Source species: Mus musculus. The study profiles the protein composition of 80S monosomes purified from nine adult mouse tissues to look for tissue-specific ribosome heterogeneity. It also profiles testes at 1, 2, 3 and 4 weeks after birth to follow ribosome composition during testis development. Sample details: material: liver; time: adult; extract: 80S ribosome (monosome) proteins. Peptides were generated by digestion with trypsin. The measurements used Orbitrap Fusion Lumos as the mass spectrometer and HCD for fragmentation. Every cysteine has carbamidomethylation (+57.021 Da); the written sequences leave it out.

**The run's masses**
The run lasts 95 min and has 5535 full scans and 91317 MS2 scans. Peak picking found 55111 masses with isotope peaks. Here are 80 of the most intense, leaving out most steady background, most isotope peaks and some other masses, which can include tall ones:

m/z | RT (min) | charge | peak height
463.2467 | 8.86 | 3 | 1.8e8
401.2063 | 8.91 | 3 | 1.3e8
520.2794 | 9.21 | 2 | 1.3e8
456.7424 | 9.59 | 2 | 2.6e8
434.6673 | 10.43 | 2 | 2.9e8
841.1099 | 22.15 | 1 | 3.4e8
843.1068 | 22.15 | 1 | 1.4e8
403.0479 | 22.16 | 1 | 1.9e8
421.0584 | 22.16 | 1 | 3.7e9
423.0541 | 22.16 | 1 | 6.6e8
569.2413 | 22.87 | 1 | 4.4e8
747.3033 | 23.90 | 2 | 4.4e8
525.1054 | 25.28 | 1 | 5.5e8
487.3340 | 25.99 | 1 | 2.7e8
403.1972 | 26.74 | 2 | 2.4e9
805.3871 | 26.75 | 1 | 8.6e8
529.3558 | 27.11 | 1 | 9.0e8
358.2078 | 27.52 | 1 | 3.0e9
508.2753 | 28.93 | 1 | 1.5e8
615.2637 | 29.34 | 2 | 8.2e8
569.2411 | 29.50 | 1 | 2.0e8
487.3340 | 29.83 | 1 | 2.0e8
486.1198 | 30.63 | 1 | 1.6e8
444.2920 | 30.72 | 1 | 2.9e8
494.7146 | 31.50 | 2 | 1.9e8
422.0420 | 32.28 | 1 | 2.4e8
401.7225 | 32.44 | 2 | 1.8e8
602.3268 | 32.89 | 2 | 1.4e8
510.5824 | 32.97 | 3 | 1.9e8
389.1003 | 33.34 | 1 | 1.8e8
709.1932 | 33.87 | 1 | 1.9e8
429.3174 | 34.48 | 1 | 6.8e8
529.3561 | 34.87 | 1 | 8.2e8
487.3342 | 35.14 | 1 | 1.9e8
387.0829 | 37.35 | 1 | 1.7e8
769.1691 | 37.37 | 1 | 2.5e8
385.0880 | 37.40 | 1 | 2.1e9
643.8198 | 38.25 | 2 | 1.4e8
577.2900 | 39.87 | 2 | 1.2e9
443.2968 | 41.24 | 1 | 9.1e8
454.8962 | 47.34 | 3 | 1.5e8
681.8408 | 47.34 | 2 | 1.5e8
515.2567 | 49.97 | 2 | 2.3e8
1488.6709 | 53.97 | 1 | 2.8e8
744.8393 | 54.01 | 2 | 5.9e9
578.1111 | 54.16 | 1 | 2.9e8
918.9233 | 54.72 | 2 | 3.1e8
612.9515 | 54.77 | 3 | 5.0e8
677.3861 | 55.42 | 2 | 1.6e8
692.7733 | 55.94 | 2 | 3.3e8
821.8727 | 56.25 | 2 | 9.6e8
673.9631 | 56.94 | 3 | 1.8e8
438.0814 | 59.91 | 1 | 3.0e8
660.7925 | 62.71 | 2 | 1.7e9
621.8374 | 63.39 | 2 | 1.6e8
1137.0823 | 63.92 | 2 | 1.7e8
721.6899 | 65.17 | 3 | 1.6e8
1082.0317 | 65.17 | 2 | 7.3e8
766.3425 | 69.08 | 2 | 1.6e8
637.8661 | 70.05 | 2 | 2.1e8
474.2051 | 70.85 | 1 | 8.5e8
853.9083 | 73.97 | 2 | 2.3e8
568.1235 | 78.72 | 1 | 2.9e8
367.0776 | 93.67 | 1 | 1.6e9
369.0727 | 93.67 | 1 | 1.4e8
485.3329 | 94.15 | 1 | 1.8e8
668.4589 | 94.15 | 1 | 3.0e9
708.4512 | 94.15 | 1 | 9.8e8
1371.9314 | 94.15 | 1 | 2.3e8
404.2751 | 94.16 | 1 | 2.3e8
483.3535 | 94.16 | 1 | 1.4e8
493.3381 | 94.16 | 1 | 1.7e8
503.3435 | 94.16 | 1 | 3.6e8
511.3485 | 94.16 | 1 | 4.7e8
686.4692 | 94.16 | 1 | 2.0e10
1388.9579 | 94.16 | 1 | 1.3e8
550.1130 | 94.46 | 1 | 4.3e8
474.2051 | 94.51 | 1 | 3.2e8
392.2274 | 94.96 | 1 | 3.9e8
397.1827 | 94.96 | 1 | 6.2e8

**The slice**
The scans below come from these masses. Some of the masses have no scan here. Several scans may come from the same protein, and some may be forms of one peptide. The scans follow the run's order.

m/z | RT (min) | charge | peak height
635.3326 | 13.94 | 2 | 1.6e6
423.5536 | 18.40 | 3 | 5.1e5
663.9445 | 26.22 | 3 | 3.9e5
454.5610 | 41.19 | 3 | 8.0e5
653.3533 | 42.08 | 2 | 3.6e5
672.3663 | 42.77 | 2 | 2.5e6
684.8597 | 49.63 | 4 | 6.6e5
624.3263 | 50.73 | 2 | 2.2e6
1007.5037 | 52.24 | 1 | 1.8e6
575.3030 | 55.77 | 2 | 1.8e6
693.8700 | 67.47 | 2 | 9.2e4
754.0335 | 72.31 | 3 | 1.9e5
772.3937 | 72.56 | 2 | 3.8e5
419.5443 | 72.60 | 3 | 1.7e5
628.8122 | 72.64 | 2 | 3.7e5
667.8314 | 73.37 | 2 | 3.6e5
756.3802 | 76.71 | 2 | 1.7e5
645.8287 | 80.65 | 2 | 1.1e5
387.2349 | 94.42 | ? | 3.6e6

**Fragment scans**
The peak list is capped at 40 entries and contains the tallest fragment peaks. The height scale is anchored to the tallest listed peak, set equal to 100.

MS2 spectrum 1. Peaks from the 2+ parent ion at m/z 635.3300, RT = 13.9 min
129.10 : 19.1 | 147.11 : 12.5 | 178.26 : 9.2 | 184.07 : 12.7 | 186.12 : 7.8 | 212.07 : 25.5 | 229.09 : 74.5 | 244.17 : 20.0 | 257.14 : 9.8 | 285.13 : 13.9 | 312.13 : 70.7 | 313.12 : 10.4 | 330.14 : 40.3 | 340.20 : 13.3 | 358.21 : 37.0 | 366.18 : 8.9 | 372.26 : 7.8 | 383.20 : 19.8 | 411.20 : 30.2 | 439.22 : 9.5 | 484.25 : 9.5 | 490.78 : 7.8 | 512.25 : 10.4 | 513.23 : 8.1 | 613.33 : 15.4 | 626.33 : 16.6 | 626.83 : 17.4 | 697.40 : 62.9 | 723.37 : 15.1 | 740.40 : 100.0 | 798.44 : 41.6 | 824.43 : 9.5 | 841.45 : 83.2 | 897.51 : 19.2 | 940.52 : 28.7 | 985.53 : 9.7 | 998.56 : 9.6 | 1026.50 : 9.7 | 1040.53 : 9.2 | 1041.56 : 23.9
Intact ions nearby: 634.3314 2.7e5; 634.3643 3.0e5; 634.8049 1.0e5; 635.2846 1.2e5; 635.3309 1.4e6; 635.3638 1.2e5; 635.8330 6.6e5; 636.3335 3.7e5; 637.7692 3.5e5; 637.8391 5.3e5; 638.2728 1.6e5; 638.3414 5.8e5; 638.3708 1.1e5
Ion assignments: 147.11 is y1 +K, 244.17 is y2 +P, 372.26 is y3 +K, 985.53 is y8, 285.13 is b2 +HF, 1026.50 is b8, 129.10 is y1-H2O, 257.14 is a2, 626.33 is p-H2O++, 626.83 is p-H2O++ iso1
Sequence: HFQLEQDKPK, 90%

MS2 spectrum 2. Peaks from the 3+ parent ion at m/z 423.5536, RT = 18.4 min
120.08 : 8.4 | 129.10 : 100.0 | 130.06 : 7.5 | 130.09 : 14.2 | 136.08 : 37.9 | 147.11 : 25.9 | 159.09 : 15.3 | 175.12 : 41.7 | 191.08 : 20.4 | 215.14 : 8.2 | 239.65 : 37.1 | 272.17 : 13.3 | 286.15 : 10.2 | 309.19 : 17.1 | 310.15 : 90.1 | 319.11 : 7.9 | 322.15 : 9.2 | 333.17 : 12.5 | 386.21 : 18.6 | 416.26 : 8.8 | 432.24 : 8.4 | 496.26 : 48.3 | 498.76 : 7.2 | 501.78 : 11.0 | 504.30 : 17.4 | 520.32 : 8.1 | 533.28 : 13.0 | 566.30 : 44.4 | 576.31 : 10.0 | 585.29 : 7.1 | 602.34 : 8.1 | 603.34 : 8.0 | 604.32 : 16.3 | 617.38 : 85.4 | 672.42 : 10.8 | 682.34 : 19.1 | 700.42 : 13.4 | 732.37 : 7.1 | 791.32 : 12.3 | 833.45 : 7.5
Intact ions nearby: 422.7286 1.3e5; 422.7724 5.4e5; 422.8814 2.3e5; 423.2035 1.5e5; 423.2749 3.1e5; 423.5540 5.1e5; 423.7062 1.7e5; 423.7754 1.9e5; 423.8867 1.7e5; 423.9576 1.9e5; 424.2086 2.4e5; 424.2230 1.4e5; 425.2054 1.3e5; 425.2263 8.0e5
Ion assignments: 175.12 is y1 +R, 432.24 is y3 +WA, 533.28 is y4 +T, 604.32 is y5 +A, 501.78 is y8++ +RIE, 566.30 is y9++ +E, 333.17 is b5++, 159.09 is immonium W
Sequence: HERIEATWAR, 99%

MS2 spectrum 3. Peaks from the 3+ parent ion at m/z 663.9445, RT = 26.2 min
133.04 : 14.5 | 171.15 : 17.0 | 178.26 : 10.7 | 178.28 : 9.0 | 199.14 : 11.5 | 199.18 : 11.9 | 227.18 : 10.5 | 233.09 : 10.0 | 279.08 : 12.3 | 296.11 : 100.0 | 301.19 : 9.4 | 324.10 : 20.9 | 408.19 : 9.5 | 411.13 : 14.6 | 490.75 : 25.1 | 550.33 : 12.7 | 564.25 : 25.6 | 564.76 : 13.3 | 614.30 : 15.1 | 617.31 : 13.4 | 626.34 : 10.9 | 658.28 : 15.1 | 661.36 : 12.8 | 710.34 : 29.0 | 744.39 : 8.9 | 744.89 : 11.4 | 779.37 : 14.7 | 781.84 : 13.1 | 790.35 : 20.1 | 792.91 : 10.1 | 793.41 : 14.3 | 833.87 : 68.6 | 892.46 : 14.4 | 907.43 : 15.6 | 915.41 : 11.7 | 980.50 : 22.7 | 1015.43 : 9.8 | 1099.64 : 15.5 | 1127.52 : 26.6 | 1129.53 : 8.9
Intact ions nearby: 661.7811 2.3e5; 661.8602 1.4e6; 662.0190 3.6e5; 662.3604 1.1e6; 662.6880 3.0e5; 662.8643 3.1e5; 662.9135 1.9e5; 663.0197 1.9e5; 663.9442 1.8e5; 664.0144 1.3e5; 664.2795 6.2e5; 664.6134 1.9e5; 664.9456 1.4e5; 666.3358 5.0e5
Ion assignments: 408.19 is y3 +CTK, 779.37 is y6 +QKD, 892.46 is y7 +I, 617.31 is y10++ +FGH, 710.34 is y12++ +GE, 790.35 is y13++ +C, 833.87 is y14++ +S, 915.41 is y15++ +Y, 324.10 is b2 +CY, 411.13 is b3 +S, 781.84 is y13-NH3++, 133.04 is a1, 296.11 is a2, 658.28 is p-NH3+++
Sequence: CYSCGEFGHIQKDCTK, 99%

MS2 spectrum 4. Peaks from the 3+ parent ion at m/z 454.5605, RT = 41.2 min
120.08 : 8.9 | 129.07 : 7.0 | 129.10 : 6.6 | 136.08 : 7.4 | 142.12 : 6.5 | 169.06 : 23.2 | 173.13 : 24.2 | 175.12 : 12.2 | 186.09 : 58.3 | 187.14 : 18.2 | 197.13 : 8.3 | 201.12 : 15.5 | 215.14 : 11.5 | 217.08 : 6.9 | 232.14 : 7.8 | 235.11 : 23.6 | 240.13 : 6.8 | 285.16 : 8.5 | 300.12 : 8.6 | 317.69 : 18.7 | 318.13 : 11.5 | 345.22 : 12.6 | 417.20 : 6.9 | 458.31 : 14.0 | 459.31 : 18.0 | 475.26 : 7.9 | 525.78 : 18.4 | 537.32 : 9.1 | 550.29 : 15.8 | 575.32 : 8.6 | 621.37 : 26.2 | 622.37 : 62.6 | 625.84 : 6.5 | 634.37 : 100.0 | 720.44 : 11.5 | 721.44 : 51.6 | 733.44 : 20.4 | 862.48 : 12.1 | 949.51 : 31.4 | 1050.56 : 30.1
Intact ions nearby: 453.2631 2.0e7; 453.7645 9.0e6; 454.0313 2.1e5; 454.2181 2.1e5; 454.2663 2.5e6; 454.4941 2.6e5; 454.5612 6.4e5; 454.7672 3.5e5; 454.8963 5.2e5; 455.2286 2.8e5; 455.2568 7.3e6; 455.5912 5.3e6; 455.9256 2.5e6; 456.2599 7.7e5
Ion assignments: 550.29 is y9++, 129.10 is y1-H2O, 235.11 is a2, 120.08 is immonium F
Sequence: DFGSFEKFKEK, 60%
Likely also present: GQVYILGR [z=2] - 175.12 is y1, 186.09 is b2, 232.14 is y2, 285.16 is b3, 345.22 is y3, 458.31 is y4, 621.37 is y5, 720.44 is y6

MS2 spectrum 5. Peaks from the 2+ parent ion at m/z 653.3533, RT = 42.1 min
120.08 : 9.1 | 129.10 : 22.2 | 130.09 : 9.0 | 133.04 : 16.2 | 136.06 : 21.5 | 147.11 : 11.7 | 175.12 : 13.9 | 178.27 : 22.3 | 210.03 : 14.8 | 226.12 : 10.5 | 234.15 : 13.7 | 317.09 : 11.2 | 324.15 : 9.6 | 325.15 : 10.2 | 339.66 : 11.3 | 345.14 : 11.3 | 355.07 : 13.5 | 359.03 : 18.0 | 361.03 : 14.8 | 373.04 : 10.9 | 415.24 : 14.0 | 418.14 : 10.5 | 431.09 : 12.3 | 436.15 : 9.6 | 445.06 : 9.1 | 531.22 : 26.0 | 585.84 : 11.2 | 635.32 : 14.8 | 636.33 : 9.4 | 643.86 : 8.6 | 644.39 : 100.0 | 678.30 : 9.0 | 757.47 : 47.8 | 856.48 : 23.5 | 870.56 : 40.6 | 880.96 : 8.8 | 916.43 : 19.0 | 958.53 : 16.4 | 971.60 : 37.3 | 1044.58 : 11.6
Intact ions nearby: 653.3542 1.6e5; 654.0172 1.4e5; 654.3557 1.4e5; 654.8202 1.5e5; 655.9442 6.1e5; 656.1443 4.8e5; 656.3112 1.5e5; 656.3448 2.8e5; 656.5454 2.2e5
Ion assignments: 175.12 is y1 +R, 644.39 is y5, 757.47 is y6 +I, 870.56 is y7 +I, 971.60 is y8 +T, 436.15 is b4, 317.09 is b3-H2O, 418.14 is b4-H2O, 531.22 is b5-H2O, 133.04 is immonium C(cam)
Sequence: SSCTIIPLMKR, 99%

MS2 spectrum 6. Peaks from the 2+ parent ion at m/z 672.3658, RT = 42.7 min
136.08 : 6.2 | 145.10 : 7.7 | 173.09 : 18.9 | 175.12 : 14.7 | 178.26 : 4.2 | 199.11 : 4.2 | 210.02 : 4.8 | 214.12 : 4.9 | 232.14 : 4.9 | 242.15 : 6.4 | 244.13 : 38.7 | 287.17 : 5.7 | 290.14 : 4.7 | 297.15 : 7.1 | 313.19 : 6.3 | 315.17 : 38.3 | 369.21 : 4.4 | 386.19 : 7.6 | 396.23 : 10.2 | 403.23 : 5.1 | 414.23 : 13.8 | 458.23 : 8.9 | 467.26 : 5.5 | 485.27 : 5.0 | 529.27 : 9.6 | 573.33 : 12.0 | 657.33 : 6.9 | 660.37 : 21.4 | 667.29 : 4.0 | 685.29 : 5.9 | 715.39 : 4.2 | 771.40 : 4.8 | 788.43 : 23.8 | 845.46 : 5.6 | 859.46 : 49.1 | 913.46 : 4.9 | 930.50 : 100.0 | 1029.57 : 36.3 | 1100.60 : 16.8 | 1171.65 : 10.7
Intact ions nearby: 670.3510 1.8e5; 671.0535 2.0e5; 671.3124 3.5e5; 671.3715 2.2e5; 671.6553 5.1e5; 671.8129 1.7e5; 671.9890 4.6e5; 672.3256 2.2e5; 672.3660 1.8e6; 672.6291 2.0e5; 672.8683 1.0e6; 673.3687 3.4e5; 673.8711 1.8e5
Ion assignments: 175.12 is y1 +R, 290.14 is y2 +D, 403.23 is y3 +L, 573.33 is y5 +GI, 660.37 is y6 +S, 788.43 is y7 +Q, 859.46 is y8 +A, 930.50 is y9 +A, 1029.57 is y10 +V, 1100.60 is y11 +A, 1171.65 is y12 +A, 173.09 is b2 +TA, 244.13 is b3 +A, 315.17 is b4 +A, 414.23 is b5 +V, 485.27 is b6 +A, 771.40 is b9 +AQS, 297.15 is b4-H2O, 396.23 is b5-H2O, 467.26 is b6-H2O, 145.10 is a2, 287.17 is a4, 214.12 is internal AAA, 242.15 is internal AAV, 313.19 is internal AAAV
Sequence: TAAAVAAQSGILDR, 99%
Likely also present: EGPHYTPPISNYQAPEGR [z=3] - 232.14 is y2, 458.23 is y4, 529.27 is y5, 657.33 is y6, 685.29 is b6

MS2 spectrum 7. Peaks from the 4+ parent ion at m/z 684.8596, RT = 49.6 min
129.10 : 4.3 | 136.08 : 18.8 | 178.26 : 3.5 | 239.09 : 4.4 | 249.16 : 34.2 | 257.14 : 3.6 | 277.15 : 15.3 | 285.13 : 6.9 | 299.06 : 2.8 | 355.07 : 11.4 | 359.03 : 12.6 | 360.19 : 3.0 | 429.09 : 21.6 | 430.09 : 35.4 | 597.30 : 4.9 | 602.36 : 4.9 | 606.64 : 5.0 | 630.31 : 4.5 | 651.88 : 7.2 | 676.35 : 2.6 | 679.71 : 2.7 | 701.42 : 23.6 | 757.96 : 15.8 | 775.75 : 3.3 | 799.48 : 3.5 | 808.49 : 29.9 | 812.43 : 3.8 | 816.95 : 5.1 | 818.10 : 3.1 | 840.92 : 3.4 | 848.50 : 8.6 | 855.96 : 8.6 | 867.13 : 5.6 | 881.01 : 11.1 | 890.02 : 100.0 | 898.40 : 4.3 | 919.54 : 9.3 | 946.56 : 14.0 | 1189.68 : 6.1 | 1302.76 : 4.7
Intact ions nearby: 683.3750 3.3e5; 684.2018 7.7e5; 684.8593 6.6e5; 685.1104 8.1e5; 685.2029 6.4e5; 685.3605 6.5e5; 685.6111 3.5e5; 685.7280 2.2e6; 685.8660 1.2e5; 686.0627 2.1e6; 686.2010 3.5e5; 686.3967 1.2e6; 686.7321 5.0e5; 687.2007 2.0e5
Ion assignments: 602.36 is y5, 701.42 is y6 +V, 848.50 is y7 +F, 919.54 is y8 +A, 855.96 is y15++, 818.10 is y21+++, 867.13 is y22+++ +F, 285.13 is b2 +HF, 898.40 is b7, 840.92 is b14++, 606.64 is b15+++ +H, 630.31 is b16+++ +A, 257.14 is a2
Sequence: HFQLEQDKPKEQTAHAFVNVLTR, 90%

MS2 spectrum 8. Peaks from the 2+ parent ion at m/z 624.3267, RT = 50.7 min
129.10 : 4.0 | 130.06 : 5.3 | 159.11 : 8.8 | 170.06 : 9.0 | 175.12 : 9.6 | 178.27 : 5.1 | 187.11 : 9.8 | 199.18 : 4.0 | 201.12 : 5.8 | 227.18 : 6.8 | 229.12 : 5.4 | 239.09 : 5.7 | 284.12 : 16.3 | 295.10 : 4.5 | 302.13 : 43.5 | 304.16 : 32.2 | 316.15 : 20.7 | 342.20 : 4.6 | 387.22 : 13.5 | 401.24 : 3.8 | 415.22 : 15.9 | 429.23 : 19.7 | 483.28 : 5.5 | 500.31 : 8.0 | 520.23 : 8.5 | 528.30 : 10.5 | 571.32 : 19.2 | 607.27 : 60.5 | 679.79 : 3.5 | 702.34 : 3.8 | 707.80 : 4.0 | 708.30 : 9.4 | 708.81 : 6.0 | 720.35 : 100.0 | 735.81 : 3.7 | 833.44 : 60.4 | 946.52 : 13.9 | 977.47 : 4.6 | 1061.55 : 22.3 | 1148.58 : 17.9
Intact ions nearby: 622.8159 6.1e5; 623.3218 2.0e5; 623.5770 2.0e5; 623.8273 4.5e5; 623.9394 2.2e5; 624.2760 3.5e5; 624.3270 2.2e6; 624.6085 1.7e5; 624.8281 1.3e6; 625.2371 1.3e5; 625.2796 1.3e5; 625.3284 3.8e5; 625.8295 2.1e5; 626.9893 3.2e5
Ion assignments: 175.12 is y1 +R, 304.16 is y2 +E, 520.23 is y4 +TD, 607.27 is y5 +S, 720.35 is y6 +L, 833.44 is y7 +L, 946.52 is y8 +L, 1061.55 is y9 +D, 1148.58 is y10 +S, 187.11 is b2 +VS, 302.13 is b3 +D, 415.22 is b4 +L, 528.30 is b5 +L, 702.34 is y6-H2O, 284.12 is b3-H2O, 159.11 is a2, 387.22 is a4, 500.31 is a5, 199.18 is internal LL-CO, 201.12 is internal LS, 227.18 is internal LL, 229.12 is internal DL, 316.15 is internal SDL, 342.20 is internal DLL, 429.23 is internal SDLL
Sequence: VSDLLLSTDER, 99%

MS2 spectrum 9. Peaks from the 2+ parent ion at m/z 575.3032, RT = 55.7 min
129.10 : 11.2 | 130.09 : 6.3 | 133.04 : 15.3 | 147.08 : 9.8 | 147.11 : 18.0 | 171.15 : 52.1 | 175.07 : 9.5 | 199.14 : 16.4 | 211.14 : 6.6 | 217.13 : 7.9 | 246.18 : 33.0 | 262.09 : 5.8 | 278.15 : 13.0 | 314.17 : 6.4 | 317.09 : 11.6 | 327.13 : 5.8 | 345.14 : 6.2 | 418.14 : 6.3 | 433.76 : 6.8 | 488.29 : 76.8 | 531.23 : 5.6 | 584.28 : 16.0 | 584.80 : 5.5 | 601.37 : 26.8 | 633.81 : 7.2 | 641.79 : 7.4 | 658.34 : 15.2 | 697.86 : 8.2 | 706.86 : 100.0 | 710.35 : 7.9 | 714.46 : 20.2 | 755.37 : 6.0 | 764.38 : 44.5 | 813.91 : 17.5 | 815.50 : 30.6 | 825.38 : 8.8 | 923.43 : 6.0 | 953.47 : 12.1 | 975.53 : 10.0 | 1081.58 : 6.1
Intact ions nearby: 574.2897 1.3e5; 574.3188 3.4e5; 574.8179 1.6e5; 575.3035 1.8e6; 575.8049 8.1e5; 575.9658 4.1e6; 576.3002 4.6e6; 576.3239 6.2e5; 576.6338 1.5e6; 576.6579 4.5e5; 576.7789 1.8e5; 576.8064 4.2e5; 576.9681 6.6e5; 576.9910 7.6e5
Relative to scan 5, this peptide measures about 156.10 Da lighter. Shifted by that mass: scan 5's y5 to 488.29 (y4 here), y6 to 601.37 (y5 here), y7 to 714.46 (y6 here), y8 to 815.50 (y7 here).
Ion assignments: 147.11 is y1 +K, 278.15 is y2 +M, 488.29 is y4 +PL, 601.37 is y5 +I, 714.46 is y6 +I, 815.50 is y7 +T, 975.53 is y8 +C, 175.07 is b2 +SS, 129.10 is y1-H2O, 130.09 is y1-NH3, 317.09 is b3-H2O, 418.14 is b4-H2O, 531.23 is b5-H2O, 147.08 is a2, 133.04 is immonium C(cam)
Sequence: SSCTIIPLMK, 99%
Likely also present: VVDPFSKKDWYDVK [z=3] - 199.14 is b2, 246.18 is y2, 314.17 is b3, 710.35 is y5, 825.38 is y6, 953.47 is y7

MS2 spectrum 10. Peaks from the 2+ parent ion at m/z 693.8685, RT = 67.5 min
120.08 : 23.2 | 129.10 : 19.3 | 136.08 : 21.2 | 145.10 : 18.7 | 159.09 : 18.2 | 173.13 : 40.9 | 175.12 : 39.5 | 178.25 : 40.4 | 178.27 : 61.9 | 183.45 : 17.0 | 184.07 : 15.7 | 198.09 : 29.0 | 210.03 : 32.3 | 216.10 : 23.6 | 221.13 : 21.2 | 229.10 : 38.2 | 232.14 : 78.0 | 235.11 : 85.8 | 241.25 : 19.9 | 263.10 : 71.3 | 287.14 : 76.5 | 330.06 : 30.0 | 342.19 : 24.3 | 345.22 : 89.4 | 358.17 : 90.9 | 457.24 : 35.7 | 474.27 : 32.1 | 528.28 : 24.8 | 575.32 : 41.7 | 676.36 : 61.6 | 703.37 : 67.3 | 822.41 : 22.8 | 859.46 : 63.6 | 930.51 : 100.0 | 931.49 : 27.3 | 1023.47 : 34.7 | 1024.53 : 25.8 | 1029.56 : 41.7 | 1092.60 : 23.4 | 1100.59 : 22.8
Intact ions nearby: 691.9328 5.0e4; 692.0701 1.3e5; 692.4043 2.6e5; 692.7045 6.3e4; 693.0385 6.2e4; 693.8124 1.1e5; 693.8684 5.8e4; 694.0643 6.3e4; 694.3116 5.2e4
Ion assignments: 175.12 is y1 +R, 859.46 is y8, 930.51 is y9 +A, 1029.56 is y10 +V, 1100.59 is y11 +A, 216.10 is b2 +[+43.0058]-TA, 287.14 is b3 +A, 358.17 is b4 +A, 457.24 is b5 +V, 528.28 is b6 +A, 198.09 is b2-H2O
Sequence: [+43.0058]-TAAAVAAQSGILDR, 40%

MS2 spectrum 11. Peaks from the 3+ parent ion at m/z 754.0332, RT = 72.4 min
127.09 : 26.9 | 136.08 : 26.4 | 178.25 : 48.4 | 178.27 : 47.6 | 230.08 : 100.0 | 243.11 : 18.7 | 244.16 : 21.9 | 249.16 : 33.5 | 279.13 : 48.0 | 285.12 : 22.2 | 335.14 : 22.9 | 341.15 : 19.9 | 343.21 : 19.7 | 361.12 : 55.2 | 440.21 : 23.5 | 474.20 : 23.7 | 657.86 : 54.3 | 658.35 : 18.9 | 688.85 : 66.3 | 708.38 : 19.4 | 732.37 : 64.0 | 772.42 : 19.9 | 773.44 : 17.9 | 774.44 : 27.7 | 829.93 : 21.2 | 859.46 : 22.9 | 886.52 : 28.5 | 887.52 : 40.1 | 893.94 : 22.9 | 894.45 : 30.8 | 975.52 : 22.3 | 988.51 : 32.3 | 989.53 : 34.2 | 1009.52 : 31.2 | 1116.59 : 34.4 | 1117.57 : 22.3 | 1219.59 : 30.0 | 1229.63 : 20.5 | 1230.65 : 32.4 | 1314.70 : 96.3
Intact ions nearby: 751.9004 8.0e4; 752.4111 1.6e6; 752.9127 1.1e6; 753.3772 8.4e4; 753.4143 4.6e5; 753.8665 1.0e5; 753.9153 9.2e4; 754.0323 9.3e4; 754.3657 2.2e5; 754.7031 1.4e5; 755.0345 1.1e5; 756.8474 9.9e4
Ion assignments: 244.16 is y2 +PK, 975.52 is y8, 1314.70 is y11 +PEL, 657.86 is y11++, 708.38 is y12++ +T, 772.42 is y13++ +Q, 893.94 is y15++ +EN, 230.08 is b2 +[+43.0058]-DA, 361.12 is b3 +M, 474.20 is b4 +L
Sequence: [+43.0058]-DAMLENQTPELFQDVNKPK, 40%

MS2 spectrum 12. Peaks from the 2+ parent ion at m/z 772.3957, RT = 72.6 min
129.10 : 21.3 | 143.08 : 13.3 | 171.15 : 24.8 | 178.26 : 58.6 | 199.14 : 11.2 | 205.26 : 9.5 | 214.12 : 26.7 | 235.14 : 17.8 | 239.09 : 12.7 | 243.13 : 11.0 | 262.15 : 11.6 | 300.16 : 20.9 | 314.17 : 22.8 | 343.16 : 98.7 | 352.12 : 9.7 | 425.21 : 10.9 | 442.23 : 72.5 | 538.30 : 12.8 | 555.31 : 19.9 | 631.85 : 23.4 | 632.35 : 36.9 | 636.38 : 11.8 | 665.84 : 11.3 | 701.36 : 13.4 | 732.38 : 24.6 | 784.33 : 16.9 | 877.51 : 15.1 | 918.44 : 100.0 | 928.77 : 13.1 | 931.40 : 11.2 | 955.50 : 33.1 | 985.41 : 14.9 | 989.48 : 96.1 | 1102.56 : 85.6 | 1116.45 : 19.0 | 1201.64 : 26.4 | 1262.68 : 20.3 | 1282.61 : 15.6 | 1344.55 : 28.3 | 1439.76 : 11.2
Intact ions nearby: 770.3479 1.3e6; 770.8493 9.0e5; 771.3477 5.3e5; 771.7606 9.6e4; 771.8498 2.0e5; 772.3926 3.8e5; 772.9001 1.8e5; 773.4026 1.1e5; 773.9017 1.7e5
Ion assignments: 262.15 is y2 +SR, 425.21 is y3 +Y, 538.30 is y4 +L, 732.38 is y6 +GH, 918.44 is y8 +GE, 989.48 is y9 +A, 1102.56 is y10 +L, 1201.64 is y11 +V, 665.84 is y12++ +E, 701.36 is y13++ +A, 143.08 is b1 +[+43.0058]-V, 214.12 is b2 +A, 343.16 is b3 +E, 442.23 is b4 +V, 555.31 is b5 +L, 300.16 is internal AEV
Sequence: [+43.0058]-VAEVLAGEGHLYSR, 90%

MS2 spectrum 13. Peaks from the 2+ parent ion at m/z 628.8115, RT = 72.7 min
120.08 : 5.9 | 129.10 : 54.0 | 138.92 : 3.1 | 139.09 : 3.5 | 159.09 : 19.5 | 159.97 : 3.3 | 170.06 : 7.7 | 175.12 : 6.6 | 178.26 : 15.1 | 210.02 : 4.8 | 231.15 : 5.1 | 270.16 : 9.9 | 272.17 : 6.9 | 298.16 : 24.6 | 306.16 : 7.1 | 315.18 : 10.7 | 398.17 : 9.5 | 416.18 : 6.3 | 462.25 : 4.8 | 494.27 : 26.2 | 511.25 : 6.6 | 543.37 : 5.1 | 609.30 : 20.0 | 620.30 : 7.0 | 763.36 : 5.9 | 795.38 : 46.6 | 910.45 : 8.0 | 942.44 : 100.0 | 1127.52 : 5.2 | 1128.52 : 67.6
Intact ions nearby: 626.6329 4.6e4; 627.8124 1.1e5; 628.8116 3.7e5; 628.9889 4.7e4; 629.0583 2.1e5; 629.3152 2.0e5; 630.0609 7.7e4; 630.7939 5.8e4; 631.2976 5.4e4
Ion assignments: 175.12 is y1 +R, 494.27 is y4 +FAT, 609.30 is y5 +D, 795.38 is y6 +W, 942.44 is y7 +F, 1128.52 is y8 +W, 315.18 is b2 +KW, 462.25 is b3 +F, 298.16 is b2-NH3, 620.30 is p-NH3++, 120.08 is immonium F, 159.09 is immonium W
Sequence: KWFWDFATR, 99%

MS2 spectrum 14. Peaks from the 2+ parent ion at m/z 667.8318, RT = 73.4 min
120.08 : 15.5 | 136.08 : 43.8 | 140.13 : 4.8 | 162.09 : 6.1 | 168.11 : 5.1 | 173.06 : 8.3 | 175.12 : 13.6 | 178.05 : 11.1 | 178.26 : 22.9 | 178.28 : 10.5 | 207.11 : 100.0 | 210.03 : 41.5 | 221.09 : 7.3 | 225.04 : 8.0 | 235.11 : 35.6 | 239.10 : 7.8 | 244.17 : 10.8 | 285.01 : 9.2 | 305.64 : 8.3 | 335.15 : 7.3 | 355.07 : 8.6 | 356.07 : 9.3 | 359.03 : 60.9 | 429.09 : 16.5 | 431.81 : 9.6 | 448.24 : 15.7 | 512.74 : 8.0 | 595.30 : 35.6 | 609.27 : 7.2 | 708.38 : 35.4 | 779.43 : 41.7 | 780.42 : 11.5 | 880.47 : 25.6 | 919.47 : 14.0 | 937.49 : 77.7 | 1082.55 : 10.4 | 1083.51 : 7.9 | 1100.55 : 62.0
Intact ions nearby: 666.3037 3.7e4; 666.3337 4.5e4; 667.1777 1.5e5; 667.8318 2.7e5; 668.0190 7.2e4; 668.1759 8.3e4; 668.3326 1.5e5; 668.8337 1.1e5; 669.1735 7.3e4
Ion assignments: 175.12 is y1 +R, 335.15 is y2 +C, 448.24 is y3 +L, 595.30 is y4 +F, 708.38 is y5 +L, 779.43 is y6 +A, 880.47 is y7 +T, 937.49 is y8 +G, 1100.55 is y9 +Y, 235.11 is b2 +SF, 919.47 is y8-H2O, 1082.55 is y9-H2O, 1083.51 is y9-NH3, 609.27 is b6-H2O, 207.11 is a2, 221.09 is internal YG, 120.08 is immonium F, 136.08 is immonium Y
Sequence: SFYGTALFLCR, 99%

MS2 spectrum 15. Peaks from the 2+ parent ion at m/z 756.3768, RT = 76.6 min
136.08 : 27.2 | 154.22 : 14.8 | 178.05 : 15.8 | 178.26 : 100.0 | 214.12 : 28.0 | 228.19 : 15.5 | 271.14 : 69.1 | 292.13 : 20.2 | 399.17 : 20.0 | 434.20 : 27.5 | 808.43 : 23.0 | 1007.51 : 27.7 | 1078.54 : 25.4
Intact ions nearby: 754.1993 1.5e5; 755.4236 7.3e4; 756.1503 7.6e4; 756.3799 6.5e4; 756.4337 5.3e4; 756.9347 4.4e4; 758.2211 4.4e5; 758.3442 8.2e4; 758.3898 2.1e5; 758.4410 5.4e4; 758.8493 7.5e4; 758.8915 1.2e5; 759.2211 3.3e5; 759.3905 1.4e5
Ion assignments: 808.43 is y6, 1007.51 is y8 +AQ, 1078.54 is y9 +A, 214.12 is b2 +[+43.0058]-VA, 271.14 is b3 +G, 434.20 is b4 +Y, 136.08 is immonium Y
Sequence: [+43.0058]-VAGYAAQLEQYQK, 40%

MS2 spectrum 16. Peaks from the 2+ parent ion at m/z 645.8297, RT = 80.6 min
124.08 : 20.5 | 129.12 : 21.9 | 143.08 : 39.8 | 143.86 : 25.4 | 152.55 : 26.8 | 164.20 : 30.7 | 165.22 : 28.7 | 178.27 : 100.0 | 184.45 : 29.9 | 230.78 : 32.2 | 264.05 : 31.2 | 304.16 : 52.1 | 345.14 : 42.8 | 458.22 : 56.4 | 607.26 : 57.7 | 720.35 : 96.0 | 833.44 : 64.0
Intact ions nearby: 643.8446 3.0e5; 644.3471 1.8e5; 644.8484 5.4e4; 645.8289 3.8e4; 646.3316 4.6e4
Against scan 8, the neutral mass is about 43.01 Da heavier. The peaks in common include that scan's y2, y5, y6 and y7. Shifted by that mass: scan 8's b3 to 345.14, b4 to 458.22.
Ion assignments: 304.16 is y2 +ER, 607.26 is y5 +STD, 720.35 is y6 +L, 833.44 is y7 +L, 143.08 is b1 +[+43.0058]-V, 345.14 is b3 +SD, 458.22 is b4 +L
Sequence: [+43.0058]-VSDLLLSTDER, 90%

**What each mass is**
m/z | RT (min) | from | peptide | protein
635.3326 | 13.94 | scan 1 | HFQLEQDKPK | Fasn
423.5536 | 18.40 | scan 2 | HERIEATWAR | Mrpl17
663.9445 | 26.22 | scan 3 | CYSCGEFGHIQKDCTK | Cnbp
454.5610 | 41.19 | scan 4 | DFGSFEKFKEK (uncertain) | Sod2, if the peptide is right
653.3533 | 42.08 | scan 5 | SSCTIIPLMKR | Fasn
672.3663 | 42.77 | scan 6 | TAAAVAAQSGILDR | Sqor
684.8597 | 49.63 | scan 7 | HFQLEQDKPKEQTAHAFVNVLTR | Fasn
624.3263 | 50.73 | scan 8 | VSDLLLSTDER | Fasn
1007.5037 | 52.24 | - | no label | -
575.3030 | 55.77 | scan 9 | SSCTIIPLMK | Fasn
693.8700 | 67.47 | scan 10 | [+43.0058]-TAAAVAAQSGILDR (only a guess) | Sqor, if the peptide is right
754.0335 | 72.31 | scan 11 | [+43.0058]-DAMLENQTPELFQDVNKPK (only a guess) | Fasn, if the peptide is right
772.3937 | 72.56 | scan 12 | [+43.0058]-VAEVLAGEGHLYSR | Fasn
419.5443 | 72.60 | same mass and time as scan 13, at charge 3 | KWFWDFATR | Hpx
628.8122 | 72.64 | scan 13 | KWFWDFATR | Hpx
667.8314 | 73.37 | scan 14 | SFYGTALFLCR | Fasn
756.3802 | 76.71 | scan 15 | [+43.0058]-VAGYAAQLEQYQK (only a guess) | Napa, if the peptide is right
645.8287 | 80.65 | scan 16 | [+43.0058]-VSDLLLSTDER | Fasn
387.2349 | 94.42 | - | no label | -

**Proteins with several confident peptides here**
- Scans 1, 5, 7, 8, 9, 12, 14 and 16: 7 peptides of Fatty acid synthase (Fasn, P19096). These scans cover residues 534-544, 777-787, 1237-1250, 1388-1398 and 1509-1531 of its 2504 residues. Scan 11 may belong here too.